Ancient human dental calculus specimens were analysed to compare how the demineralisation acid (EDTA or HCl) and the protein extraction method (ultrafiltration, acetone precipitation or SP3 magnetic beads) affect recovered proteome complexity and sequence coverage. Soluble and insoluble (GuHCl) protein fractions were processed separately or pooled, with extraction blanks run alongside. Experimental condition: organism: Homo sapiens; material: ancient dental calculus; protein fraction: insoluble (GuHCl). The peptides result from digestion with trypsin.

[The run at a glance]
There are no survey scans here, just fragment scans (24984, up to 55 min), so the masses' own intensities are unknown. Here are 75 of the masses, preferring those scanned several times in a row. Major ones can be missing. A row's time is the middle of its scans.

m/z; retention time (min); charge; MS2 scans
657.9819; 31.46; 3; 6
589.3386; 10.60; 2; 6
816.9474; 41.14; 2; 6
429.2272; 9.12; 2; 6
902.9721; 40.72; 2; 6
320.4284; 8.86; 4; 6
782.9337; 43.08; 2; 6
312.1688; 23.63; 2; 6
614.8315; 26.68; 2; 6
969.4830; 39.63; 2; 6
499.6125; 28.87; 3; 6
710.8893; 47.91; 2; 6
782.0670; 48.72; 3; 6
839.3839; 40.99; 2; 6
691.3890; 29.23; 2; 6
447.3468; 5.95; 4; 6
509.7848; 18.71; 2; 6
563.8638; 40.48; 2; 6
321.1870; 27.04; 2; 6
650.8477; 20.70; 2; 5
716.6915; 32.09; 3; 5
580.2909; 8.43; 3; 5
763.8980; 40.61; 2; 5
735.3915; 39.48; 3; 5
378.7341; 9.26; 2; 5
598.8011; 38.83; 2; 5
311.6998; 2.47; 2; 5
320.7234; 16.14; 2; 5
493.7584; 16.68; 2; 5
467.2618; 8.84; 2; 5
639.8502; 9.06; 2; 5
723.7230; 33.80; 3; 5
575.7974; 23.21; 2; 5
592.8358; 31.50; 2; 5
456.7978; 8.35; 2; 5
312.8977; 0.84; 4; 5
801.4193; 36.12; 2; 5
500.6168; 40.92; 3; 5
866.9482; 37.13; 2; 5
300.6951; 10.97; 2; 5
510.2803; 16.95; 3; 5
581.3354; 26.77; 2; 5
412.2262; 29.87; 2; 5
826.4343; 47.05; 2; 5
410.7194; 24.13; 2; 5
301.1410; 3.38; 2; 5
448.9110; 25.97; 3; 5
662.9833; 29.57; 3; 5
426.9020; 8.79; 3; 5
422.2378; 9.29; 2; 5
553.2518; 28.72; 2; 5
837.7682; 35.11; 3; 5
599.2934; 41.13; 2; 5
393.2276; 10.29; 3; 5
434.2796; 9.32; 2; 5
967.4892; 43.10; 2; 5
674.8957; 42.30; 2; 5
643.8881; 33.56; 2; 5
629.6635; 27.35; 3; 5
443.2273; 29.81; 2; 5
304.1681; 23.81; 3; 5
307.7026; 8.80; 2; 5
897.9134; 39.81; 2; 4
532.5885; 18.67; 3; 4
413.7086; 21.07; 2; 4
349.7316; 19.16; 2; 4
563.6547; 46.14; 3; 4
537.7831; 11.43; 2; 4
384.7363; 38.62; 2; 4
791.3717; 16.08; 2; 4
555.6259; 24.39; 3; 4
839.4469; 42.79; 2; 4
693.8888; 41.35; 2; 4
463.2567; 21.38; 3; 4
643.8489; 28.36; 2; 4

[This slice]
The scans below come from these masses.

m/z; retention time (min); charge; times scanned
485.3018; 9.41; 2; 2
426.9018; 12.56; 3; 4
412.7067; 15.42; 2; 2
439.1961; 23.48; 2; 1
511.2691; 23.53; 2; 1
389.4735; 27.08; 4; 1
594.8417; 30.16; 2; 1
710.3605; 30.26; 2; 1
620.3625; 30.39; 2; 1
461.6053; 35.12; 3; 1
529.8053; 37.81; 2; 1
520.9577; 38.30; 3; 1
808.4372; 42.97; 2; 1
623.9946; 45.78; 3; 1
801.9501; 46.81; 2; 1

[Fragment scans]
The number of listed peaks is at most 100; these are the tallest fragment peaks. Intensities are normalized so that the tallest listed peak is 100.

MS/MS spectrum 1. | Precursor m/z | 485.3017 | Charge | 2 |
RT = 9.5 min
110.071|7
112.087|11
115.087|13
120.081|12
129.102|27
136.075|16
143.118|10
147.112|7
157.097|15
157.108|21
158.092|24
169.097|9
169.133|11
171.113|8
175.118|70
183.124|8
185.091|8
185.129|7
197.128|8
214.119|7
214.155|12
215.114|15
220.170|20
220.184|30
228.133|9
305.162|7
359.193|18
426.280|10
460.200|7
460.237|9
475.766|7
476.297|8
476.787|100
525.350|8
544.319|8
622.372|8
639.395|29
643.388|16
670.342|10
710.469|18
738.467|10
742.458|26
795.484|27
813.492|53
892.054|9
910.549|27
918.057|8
Likeliest peptide: RAVVVNVGR
Reliability: 0.99
Other possibilities: none
Fragment matches:
- 175.118: y1
- 544.319: y5
- 643.388: y6
- 742.458: y7
- 813.492: y8
- 426.280: b4
- 525.350: b5
- 639.395: b6
- 738.467: b7
- 795.484: b8
- 157.108: y1-H2O
- 158.092: y1-NH3
- 215.114: y2-NH3
- 622.372: b6-NH3
- 710.469: a7
- 476.297: precursor-H2O^2
- 476.787: precursor-NH3^2
- 129.102: internal-VG-CO
- 143.118: internal-AV-CO
- 157.097: internal-VG
- 171.113: internal-AV
- 214.119: internal-VN
- 112.087: immonium R-NH3

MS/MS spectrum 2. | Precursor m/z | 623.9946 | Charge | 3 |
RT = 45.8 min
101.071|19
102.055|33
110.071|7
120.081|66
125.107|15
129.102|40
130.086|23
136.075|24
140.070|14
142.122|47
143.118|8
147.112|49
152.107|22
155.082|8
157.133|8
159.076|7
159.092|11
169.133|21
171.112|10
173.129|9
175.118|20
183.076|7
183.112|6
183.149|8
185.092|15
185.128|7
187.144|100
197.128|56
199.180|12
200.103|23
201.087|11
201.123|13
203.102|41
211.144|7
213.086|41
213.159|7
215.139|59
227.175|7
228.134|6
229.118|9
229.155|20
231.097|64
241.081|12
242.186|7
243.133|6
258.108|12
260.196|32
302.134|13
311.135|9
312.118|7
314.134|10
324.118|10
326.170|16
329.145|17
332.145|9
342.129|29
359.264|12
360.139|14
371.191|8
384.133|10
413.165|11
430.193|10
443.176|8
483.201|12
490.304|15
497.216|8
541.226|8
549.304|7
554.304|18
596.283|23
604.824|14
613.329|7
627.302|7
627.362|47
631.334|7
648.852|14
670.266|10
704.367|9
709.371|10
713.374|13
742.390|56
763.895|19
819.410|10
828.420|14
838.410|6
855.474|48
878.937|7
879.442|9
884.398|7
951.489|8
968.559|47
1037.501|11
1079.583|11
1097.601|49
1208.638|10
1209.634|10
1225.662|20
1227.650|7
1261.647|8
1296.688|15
Likeliest peptide: unknown

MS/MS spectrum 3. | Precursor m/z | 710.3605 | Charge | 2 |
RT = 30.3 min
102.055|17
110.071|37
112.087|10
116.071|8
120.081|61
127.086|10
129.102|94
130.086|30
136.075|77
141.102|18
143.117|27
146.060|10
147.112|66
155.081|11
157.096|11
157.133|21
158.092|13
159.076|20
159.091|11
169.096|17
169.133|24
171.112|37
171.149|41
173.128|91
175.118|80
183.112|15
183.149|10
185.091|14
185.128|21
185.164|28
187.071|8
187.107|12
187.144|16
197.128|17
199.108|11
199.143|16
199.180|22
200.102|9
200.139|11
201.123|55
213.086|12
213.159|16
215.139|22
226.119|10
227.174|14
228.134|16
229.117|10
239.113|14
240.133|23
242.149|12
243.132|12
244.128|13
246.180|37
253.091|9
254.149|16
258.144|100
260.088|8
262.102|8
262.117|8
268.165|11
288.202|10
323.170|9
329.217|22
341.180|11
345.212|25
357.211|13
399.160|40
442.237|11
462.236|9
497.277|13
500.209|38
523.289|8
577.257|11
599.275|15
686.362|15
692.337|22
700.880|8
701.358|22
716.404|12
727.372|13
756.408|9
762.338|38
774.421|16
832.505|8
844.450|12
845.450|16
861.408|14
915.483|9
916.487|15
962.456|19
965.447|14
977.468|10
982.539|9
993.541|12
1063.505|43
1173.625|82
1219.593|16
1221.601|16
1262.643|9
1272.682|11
Likeliest peptide: SLGVTTVYVTHDQ
Reliability: 0.99
Other possibilities: none
Fragment matches:
- 262.102: y2
- 399.160: y3
- 500.209: y4
- 599.275: y5
- 762.338: y6
- 861.408: y7
- 962.456: y8
- 1063.505: y9
- 1219.593: y11
- 201.123: b2
- 258.144: b3
- 357.211: b4
- 183.112: b2-H2O
- 240.133: b3-H2O
- 173.128: a2
- 329.217: a4
- 701.358: precursor-H2O^2
- 110.071: immonium H
- 136.075: immonium Y

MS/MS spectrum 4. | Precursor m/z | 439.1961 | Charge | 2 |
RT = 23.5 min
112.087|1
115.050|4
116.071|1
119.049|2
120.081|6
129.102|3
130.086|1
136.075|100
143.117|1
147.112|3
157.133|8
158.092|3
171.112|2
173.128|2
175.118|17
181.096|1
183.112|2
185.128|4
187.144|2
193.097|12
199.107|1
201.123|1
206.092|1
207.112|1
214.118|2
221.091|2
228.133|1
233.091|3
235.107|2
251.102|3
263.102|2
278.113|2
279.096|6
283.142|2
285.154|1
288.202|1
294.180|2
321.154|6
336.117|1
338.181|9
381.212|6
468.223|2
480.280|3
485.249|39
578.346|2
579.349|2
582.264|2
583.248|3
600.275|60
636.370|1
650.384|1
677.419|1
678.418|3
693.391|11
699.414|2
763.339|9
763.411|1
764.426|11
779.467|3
Likeliest peptide: no confident match

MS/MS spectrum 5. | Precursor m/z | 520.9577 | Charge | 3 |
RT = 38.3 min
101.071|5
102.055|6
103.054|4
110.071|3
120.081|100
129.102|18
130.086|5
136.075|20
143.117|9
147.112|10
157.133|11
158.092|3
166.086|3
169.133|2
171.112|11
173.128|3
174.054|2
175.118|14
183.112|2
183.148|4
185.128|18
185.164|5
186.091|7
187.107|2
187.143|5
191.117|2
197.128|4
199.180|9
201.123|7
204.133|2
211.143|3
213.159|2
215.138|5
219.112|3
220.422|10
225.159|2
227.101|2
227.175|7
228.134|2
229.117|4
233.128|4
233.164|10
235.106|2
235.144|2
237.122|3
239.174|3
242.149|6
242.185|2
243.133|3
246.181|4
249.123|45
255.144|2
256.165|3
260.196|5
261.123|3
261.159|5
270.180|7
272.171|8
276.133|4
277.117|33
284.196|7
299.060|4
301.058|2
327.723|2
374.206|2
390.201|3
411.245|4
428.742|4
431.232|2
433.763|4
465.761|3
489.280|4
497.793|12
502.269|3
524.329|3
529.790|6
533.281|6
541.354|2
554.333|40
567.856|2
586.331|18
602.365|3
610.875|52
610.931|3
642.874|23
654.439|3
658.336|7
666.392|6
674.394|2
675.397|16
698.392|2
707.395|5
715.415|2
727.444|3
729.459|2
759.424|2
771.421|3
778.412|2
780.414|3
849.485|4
Likeliest peptide: FEILQM(ox)ELLRPR
Reliability: 0.99
Other possibilities: none
Fragment matches:
- 175.118: y1
- 272.171: y2
- 541.354: y4
- 654.439: y5
- 327.723: y5^2
- 465.761: y7^2
- 529.790: y8^2
- 586.331: y9^2
- 642.874: y10^2
- 707.395: y11^2
- 277.117: b2
- 390.201: b3
- 158.092: y1-NH3
- 255.144: y2-NH3
- 411.245: y3-NH3
- 524.329: y4-NH3
- 433.763: y7-CH4SO^2
- 497.793: y8-CH4SO^2
- 554.333: y9-CH4SO^2
- 610.875: y10-CH4SO^2
- 675.397: y11-CH4SO^2
- 698.392: y11-H2O^2
- 249.123: a2
- 502.269: internal-ILQM(ox)
- 101.071: immonium Q
- 102.055: immonium E
- 120.081: immonium F

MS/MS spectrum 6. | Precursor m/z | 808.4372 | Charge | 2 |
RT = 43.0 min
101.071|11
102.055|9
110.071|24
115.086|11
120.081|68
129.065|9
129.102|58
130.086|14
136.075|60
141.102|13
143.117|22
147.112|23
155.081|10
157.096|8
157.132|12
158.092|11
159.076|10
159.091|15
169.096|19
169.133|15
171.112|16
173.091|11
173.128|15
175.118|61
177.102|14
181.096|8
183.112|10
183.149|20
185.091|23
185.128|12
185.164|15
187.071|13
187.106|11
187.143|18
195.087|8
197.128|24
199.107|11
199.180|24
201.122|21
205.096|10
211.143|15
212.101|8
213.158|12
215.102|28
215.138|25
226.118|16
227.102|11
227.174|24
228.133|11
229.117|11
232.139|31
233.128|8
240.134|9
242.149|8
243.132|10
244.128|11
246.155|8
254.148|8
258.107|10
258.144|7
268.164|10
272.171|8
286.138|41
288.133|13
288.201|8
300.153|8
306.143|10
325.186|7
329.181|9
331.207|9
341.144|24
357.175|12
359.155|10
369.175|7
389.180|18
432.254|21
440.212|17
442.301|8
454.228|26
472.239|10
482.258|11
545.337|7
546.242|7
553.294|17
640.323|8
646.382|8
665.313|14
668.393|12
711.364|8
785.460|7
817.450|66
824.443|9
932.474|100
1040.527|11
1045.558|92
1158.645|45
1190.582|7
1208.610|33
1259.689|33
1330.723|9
Likeliest peptide: VDAATLLDGNTLTVGR
Reliability: 0.99
Other possibilities: none
Fragment matches:
- 175.118: y1
- 232.139: y2
- 331.207: y3
- 432.254: y4
- 545.337: y5
- 646.382: y6
- 817.450: y8
- 932.474: y9
- 1045.558: y10
- 1158.645: y11
- 1259.689: y12
- 1330.723: y13
- 215.102: b2
- 286.138: b3
- 357.175: b4
- 158.092: y1-NH3
- 440.212: b5-H2O
- 553.294: b6-H2O
- 187.106: a2
- 258.144: a3
- 329.181: a4
- 226.118: internal-AAT-H2O
- 244.128: internal-AAT
- 258.107: internal-DAA
- 359.155: internal-DAAT

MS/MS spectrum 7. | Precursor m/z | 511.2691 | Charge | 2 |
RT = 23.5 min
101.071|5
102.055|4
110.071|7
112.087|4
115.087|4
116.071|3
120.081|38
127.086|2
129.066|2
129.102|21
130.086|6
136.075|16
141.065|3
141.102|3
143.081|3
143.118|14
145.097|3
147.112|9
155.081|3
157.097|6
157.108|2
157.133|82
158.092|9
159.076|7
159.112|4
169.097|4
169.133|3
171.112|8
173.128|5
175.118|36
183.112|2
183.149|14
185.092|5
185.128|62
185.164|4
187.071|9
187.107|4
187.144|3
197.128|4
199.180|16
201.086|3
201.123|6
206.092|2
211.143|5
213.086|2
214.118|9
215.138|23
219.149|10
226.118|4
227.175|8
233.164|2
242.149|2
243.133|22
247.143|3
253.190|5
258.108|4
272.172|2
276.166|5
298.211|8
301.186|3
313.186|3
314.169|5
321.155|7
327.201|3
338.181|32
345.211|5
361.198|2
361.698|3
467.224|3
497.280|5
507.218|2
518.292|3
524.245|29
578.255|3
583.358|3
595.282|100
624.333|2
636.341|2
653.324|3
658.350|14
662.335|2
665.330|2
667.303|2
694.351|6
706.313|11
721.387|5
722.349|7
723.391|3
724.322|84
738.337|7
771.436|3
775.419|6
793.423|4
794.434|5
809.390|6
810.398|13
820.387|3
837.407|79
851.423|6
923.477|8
Likeliest peptide: ALLEAGEYR
Reliability: 0.99
Other possibilities: none
Fragment matches:
- 175.118: y1
- 338.181: y2
- 467.224: y3
- 524.245: y4
- 595.282: y5
- 724.322: y6
- 837.407: y7
- 185.128: b2
- 298.211: b3
- 157.108: y1-H2O
- 158.092: y1-NH3
- 321.155: y2-NH3
- 507.218: y4-NH3
- 578.255: y5-NH3
- 706.313: y6-H2O
- 820.387: y7-NH3
- 157.133: a2
- 101.071: internal-AG-CO
- 129.066: internal-AG
- 159.076: internal-GE-CO
- 187.071: internal-GE
- 199.180: internal-LL-CO
- 201.086: internal-EA
- 215.138: internal-LE-CO
- 227.175: internal-LL
- 243.133: internal-LE
- 258.108: internal-EAG
- 314.169: internal-LEA
- 102.055: immonium E
- 112.087: immonium R-NH3
- 136.075: immonium Y

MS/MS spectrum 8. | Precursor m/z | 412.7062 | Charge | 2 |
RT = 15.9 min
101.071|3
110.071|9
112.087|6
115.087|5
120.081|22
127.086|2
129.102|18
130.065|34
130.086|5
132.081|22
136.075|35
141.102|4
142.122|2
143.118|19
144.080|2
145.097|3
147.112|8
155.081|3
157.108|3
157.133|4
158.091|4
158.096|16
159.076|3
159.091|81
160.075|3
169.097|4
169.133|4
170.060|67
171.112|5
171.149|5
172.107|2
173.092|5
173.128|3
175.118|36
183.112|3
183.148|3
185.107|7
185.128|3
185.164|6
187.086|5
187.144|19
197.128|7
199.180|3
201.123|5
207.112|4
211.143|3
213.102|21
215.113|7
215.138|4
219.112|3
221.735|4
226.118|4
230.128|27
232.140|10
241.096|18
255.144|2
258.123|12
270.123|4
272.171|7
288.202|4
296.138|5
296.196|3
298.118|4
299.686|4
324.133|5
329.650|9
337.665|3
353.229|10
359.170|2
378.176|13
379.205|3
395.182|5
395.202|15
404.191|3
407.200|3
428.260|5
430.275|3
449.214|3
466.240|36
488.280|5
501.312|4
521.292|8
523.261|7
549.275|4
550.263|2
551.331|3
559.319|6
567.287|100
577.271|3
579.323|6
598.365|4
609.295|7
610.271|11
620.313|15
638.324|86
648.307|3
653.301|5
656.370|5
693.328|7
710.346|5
Likeliest peptide: WATAYGR
Reliability: 0.98
Other possibilities: none
Fragment matches:
- 175.118: y1
- 232.140: y2
- 395.202: y3
- 466.240: y4
- 567.287: y5
- 638.324: y6
- 258.123: b2
- 359.170: b3
- 157.108: y1-H2O
- 158.091: y1-NH3
- 215.113: y2-NH3
- 378.176: y3-NH3
- 449.214: y4-NH3
- 549.275: y5-H2O
- 550.263: y5-NH3
- 620.313: y6-H2O
- 230.128: a2
- 404.191: precursor-NH3^2
- 145.097: internal-AT-CO
- 155.081: internal-AT-H2O
- 173.092: internal-AT
- 112.087: immonium R-NH3
- 136.075: immonium Y
- 159.091: immonium W

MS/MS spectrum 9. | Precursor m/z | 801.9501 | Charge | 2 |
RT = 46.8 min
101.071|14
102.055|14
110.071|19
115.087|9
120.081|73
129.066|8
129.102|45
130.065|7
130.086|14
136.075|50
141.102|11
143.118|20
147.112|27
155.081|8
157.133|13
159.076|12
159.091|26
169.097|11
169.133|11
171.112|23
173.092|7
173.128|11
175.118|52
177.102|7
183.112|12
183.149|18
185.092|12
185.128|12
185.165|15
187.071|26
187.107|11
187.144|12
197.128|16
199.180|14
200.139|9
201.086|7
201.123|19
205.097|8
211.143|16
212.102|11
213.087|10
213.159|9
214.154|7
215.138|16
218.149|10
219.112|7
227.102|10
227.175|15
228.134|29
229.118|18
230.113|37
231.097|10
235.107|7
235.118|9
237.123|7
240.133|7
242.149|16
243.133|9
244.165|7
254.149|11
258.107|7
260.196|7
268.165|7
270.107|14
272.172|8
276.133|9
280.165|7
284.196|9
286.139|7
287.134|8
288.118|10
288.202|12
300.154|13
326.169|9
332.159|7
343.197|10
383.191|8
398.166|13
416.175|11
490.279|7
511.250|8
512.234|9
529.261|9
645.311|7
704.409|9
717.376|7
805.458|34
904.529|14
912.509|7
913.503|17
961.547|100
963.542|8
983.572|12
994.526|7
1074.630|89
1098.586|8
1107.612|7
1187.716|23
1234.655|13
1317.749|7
Likeliest peptide: GETQILGVTTLAMLR
Reliability: 0.99
Other possibilities: none
Fragment matches:
- 175.118: y1
- 288.202: y2
- 490.279: y4
- 704.409: y6
- 805.458: y7
- 904.529: y8
- 961.547: y9
- 1074.630: y10
- 1187.716: y11
- 187.071: b2
- 288.118: b3
- 416.175: b4
- 529.261: b5
- 270.107: b3-H2O
- 398.166: b4-H2O
- 511.250: b5-H2O
- 512.234: b5-NH3
- 159.076: a2
- 284.196: internal-ILG
- 343.197: internal-TQI
- 101.071: immonium Q
- 102.055: immonium E

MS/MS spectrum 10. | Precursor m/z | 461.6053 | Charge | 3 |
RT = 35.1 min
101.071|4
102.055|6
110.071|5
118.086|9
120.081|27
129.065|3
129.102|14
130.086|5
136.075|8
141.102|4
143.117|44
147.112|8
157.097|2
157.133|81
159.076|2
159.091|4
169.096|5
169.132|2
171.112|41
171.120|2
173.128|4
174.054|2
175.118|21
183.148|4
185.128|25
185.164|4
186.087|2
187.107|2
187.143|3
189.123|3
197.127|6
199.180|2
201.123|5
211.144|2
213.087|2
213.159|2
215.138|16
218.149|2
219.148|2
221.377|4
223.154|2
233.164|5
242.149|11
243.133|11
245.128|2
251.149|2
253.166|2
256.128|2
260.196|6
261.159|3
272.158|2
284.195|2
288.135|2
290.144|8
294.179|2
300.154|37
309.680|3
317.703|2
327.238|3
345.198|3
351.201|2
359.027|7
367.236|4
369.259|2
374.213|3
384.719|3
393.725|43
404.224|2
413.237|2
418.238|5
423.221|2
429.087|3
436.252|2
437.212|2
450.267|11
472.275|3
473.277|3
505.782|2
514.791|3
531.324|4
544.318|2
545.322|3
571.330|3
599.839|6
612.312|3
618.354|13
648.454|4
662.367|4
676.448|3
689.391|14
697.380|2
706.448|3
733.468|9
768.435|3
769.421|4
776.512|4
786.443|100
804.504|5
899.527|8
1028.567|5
Likeliest peptide: ALGLELPASLKDR
Reliability: 0.99
Other possibilities: none
Fragment matches:
- 175.118: y1
- 290.144: y2
- 418.238: y3
- 531.324: y4
- 618.354: y5
- 309.680: y5^2
- 689.391: y6
- 345.198: y6^2
- 786.443: y7
- 393.725: y7^2
- 899.527: y8
- 450.267: y8^2
- 1028.567: y9
- 514.791: y9^2
- 571.330: y10^2
- 599.839: y11^2
- 185.128: b2
- 242.149: b3
- 768.435: y7-H2O
- 769.421: y7-NH3
- 384.719: y7-H2O^2
- 505.782: y9-H2O^2
- 157.133: a2
- 141.102: internal-PA-CO
- 143.117: internal-LG-CO
- 159.076: internal-AS
- 169.096: internal-PA
- 171.112: internal-LG
- 173.128: internal-SL-CO
- 183.148: internal-LP-CO
- 201.123: internal-SL
- 211.144: internal-LP
- 215.138: internal-LE-CO
- 243.133: internal-LE
- 256.128: internal-PAS
- 272.158: internal-ASL
- 284.195: internal-LGL
- 300.154: internal-GLE
- 413.237: internal-LGLE
- 102.055: immonium E

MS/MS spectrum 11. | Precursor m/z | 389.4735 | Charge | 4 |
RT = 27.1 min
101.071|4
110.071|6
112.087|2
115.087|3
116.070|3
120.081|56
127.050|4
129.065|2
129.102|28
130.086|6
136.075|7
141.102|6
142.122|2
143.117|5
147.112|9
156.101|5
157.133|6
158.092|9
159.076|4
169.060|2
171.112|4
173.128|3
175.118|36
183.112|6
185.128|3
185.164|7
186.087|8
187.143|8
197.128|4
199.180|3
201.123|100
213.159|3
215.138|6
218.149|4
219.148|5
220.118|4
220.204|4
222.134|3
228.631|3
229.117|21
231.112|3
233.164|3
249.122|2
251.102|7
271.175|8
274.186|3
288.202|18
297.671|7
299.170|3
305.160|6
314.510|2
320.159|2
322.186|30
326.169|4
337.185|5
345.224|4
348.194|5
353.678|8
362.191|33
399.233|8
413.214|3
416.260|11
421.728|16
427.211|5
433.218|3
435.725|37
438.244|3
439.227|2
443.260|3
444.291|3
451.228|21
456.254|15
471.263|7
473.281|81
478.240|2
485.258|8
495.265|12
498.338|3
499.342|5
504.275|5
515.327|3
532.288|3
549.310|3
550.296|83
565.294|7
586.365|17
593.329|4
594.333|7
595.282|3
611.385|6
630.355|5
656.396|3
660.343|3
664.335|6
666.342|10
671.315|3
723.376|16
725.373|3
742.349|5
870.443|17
Likeliest peptide: KAGTHVEFVLGQIR
Reliability: 0.99
Other possibilities: none
Fragment matches:
- 175.118: y1
- 288.202: y2
- 416.260: y3
- 473.281: y4
- 586.365: y5
- 495.265: b5
- 594.333: b6
- 297.671: b6^2
- 723.376: b7
- 362.191: b7^2
- 870.443: b8
- 435.725: b8^2
- 485.258: b9^2
- 158.092: y1-NH3
- 271.175: y2-NH3
- 399.233: y3-NH3
- 456.254: y4-NH3
- 228.631: y4-NH3^2
- 183.112: b2-NH3
- 120.081: b3-H2O^2
- 478.240: b5-NH3
- 353.678: b7-NH3^2
- 427.211: b8-NH3^2
- 129.065: internal-AG
- 143.117: internal-LG-CO
- 159.076: internal-GT
- 171.112: internal-LG
- 185.164: internal-VL-CO
- 186.087: internal-GQ
- 201.123: internal-VE-CO
- 213.159: internal-VL
- 229.117: internal-VE
- 299.170: internal-LGQ
- 101.071: immonium Q
- 110.071: immonium H
- 112.087: immonium R-NH3

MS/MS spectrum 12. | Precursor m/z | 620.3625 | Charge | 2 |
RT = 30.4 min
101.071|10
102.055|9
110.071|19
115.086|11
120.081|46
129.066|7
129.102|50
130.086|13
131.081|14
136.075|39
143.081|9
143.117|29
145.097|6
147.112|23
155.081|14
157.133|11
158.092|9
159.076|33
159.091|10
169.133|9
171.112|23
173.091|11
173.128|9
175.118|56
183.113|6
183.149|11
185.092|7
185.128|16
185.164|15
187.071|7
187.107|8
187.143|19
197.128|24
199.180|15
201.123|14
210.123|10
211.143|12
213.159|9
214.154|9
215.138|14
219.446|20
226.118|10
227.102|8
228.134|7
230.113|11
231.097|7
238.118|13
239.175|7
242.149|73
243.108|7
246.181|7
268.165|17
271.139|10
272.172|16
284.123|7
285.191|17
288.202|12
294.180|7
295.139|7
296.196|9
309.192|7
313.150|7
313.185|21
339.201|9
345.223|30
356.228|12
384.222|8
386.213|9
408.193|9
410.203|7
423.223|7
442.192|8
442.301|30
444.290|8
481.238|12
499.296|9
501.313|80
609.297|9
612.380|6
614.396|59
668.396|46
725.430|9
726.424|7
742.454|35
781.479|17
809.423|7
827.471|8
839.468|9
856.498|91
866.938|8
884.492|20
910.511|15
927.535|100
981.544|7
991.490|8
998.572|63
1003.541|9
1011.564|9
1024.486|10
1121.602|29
Likeliest peptide: AGLAANQIGVGLR
Reliability: 0.99
Other possibilities: none
Fragment matches:
- 175.118: y1
- 288.202: y2
- 345.223: y3
- 444.290: y4
- 501.313: y5
- 614.396: y6
- 742.454: y7
- 856.498: y8
- 927.535: y9
- 998.572: y10
- 129.066: b2
- 242.149: b3
- 313.185: b4
- 384.222: b5
- 158.092: y1-NH3
- 725.430: y7-NH3
- 839.468: y8-NH3
- 910.511: y9-NH3
- 981.544: y10-NH3
- 481.238: b6-NH3
- 609.297: b7-NH3
- 101.071: a2
- 214.154: a3
- 285.191: a4
- 356.228: a5
- 115.086: internal-AA-CO
- 143.081: internal-AA
- 143.117: internal-GL-CO
- 157.133: internal-LA-CO
- 171.112: internal-GL
- 185.128: internal-LA
- 243.108: internal-NQ

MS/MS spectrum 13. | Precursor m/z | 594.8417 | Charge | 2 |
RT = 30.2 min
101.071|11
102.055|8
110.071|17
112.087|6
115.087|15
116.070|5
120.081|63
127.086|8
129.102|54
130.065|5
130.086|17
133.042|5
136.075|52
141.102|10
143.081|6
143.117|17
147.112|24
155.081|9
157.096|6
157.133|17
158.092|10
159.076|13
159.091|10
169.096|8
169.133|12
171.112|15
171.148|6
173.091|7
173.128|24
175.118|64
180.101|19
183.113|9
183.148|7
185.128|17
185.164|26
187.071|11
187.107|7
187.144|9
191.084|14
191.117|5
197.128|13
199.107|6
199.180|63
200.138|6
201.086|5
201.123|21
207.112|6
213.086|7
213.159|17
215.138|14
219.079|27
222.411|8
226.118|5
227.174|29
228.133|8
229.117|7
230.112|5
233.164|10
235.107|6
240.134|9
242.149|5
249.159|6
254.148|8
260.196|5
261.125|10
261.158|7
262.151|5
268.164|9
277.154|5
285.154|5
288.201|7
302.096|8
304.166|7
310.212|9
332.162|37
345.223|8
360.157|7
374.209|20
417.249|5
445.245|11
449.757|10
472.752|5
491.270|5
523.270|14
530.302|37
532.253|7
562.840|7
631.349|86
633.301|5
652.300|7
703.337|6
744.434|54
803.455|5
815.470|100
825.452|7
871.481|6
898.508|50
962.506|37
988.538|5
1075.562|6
Likeliest peptide: LLM(ox)ALTGQGIR
Reliability: 0.99
Other possibilities: none
Fragment matches:
- 175.118: y1
- 288.201: y2
- 345.223: y3
- 530.302: y5
- 631.349: y6
- 744.434: y7
- 815.470: y8
- 962.506: y9
- 227.174: b2
- 374.209: b3
- 445.245: b4
- 158.092: y1-NH3
- 898.508: y9-CH4SO
- 472.752: y9-H2O^2
- 310.212: b3-CH4SO
- 199.180: a2
- 417.249: a4
- 562.840: precursor-CH4SO^2
- 332.162: internal-LM(ox)A
- 101.071: immonium Q
- 112.087: immonium R-NH3

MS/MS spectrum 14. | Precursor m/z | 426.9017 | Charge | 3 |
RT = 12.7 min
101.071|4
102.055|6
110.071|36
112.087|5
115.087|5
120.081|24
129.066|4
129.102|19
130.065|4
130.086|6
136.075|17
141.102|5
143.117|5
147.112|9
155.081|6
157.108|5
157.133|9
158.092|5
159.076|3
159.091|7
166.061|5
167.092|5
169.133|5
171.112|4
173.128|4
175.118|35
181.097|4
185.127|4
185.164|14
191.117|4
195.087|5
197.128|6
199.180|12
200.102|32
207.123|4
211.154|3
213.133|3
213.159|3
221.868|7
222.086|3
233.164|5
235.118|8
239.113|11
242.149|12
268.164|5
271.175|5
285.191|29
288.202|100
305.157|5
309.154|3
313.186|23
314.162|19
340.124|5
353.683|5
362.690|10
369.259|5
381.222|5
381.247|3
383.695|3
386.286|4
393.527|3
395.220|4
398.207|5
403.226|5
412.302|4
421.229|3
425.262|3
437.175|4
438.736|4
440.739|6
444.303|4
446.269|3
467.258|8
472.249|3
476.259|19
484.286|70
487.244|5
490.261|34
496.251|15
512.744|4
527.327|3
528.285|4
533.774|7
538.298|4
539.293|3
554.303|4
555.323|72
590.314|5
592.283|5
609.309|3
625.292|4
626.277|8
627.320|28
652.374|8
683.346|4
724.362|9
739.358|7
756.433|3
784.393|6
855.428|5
Likeliest peptide: RVLDAPHSDLR
Reliability: 0.99
Other possibilities: none
Fragment matches:
- 175.118: y1
- 288.202: y2
- 403.226: y3
- 490.261: y4
- 627.320: y5
- 314.162: y5^2
- 362.690: y6^2
- 398.207: y7^2
- 369.259: b3
- 484.286: b4
- 555.323: b5
- 652.374: b6
- 395.220: b7^2
- 438.736: b8^2
- 496.251: b9^2
- 157.108: y1-H2O
- 158.092: y1-NH3
- 271.175: y2-NH3
- 472.249: y4-H2O
- 609.309: y5-H2O
- 305.157: y5-H2O^2
- 353.683: y6-H2O^2
- 120.081: b2-NH3^2
- 467.258: b4-NH3
- 538.298: b5-NH3
- 487.244: b9-H2O^2
- 527.327: a5
- 421.229: precursor-NH3^3
- 185.164: internal-VL-CO
- 207.123: internal-PH-CO
- 213.159: internal-VL
- 235.118: internal-PH
- 340.124: internal-HSD
- 437.175: internal-PHSD
- 110.071: immonium H
- 112.087: immonium R-NH3

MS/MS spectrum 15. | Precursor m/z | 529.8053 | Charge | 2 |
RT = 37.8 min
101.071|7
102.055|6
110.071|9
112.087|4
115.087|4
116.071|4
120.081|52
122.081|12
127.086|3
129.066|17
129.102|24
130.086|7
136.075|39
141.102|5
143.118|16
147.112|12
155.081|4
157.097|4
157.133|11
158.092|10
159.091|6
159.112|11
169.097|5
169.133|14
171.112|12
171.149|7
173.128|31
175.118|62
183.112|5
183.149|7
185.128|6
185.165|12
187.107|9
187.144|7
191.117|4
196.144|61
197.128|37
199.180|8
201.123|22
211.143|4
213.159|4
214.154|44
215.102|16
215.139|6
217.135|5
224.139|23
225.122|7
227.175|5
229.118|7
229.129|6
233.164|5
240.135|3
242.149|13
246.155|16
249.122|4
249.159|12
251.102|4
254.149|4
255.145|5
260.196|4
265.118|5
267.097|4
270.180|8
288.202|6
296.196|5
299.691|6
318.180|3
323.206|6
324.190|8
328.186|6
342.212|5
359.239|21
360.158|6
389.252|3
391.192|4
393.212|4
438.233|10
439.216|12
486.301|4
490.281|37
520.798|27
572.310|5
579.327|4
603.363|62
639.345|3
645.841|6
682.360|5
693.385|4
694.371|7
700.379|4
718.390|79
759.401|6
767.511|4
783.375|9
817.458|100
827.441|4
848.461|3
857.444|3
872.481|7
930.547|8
Likeliest peptide: QIVDLMIAR
Reliability: 0.99
Other possibilities: none
Fragment matches:
- 175.118: y1
- 246.155: y2
- 359.239: y3
- 490.281: y4
- 603.363: y5
- 718.390: y6
- 817.458: y7
- 930.547: y8
- 242.149: b2
- 158.092: y1-NH3
- 229.129: y2-NH3
- 342.212: y3-NH3
- 224.139: b2-H2O
- 225.122: b2-NH3
- 323.206: b3-H2O
- 324.190: b3-NH3
- 438.233: b4-H2O
- 439.216: b4-NH3
- 682.360: b6-H2O
- 101.071: a1
- 214.154: a2
- 520.798: precursor-H2O^2
- 157.133: internal-IA-CO
- 185.128: internal-IA
- 185.165: internal-IV-CO
- 187.107: internal-VD-CO
- 201.123: internal-DL-CO
- 213.159: internal-IV
- 215.102: internal-VD
- 229.118: internal-DL
- 328.186: internal-IVD
- 360.158: internal-DLM
- 112.087: immonium R-NH3

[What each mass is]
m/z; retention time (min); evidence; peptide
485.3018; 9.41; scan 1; RAVVVNVGR
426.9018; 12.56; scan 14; RVLDAPHSDLR
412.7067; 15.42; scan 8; WATAYGR
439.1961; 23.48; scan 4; unassigned
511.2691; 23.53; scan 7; ALLEAGEYR
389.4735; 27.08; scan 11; KAGTHVEFVLGQIR
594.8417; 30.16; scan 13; LLM(ox)ALTGQGIR
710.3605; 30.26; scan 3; SLGVTTVYVTHDQ
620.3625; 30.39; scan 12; AGLAANQIGVGLR
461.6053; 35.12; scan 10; ALGLELPASLKDR
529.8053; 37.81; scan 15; QIVDLMIAR
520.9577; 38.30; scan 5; FEILQM(ox)ELLRPR
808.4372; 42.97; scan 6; VDAATLLDGNTLTVGR
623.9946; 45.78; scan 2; unassigned
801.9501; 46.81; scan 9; GETQILGVTTLAMLR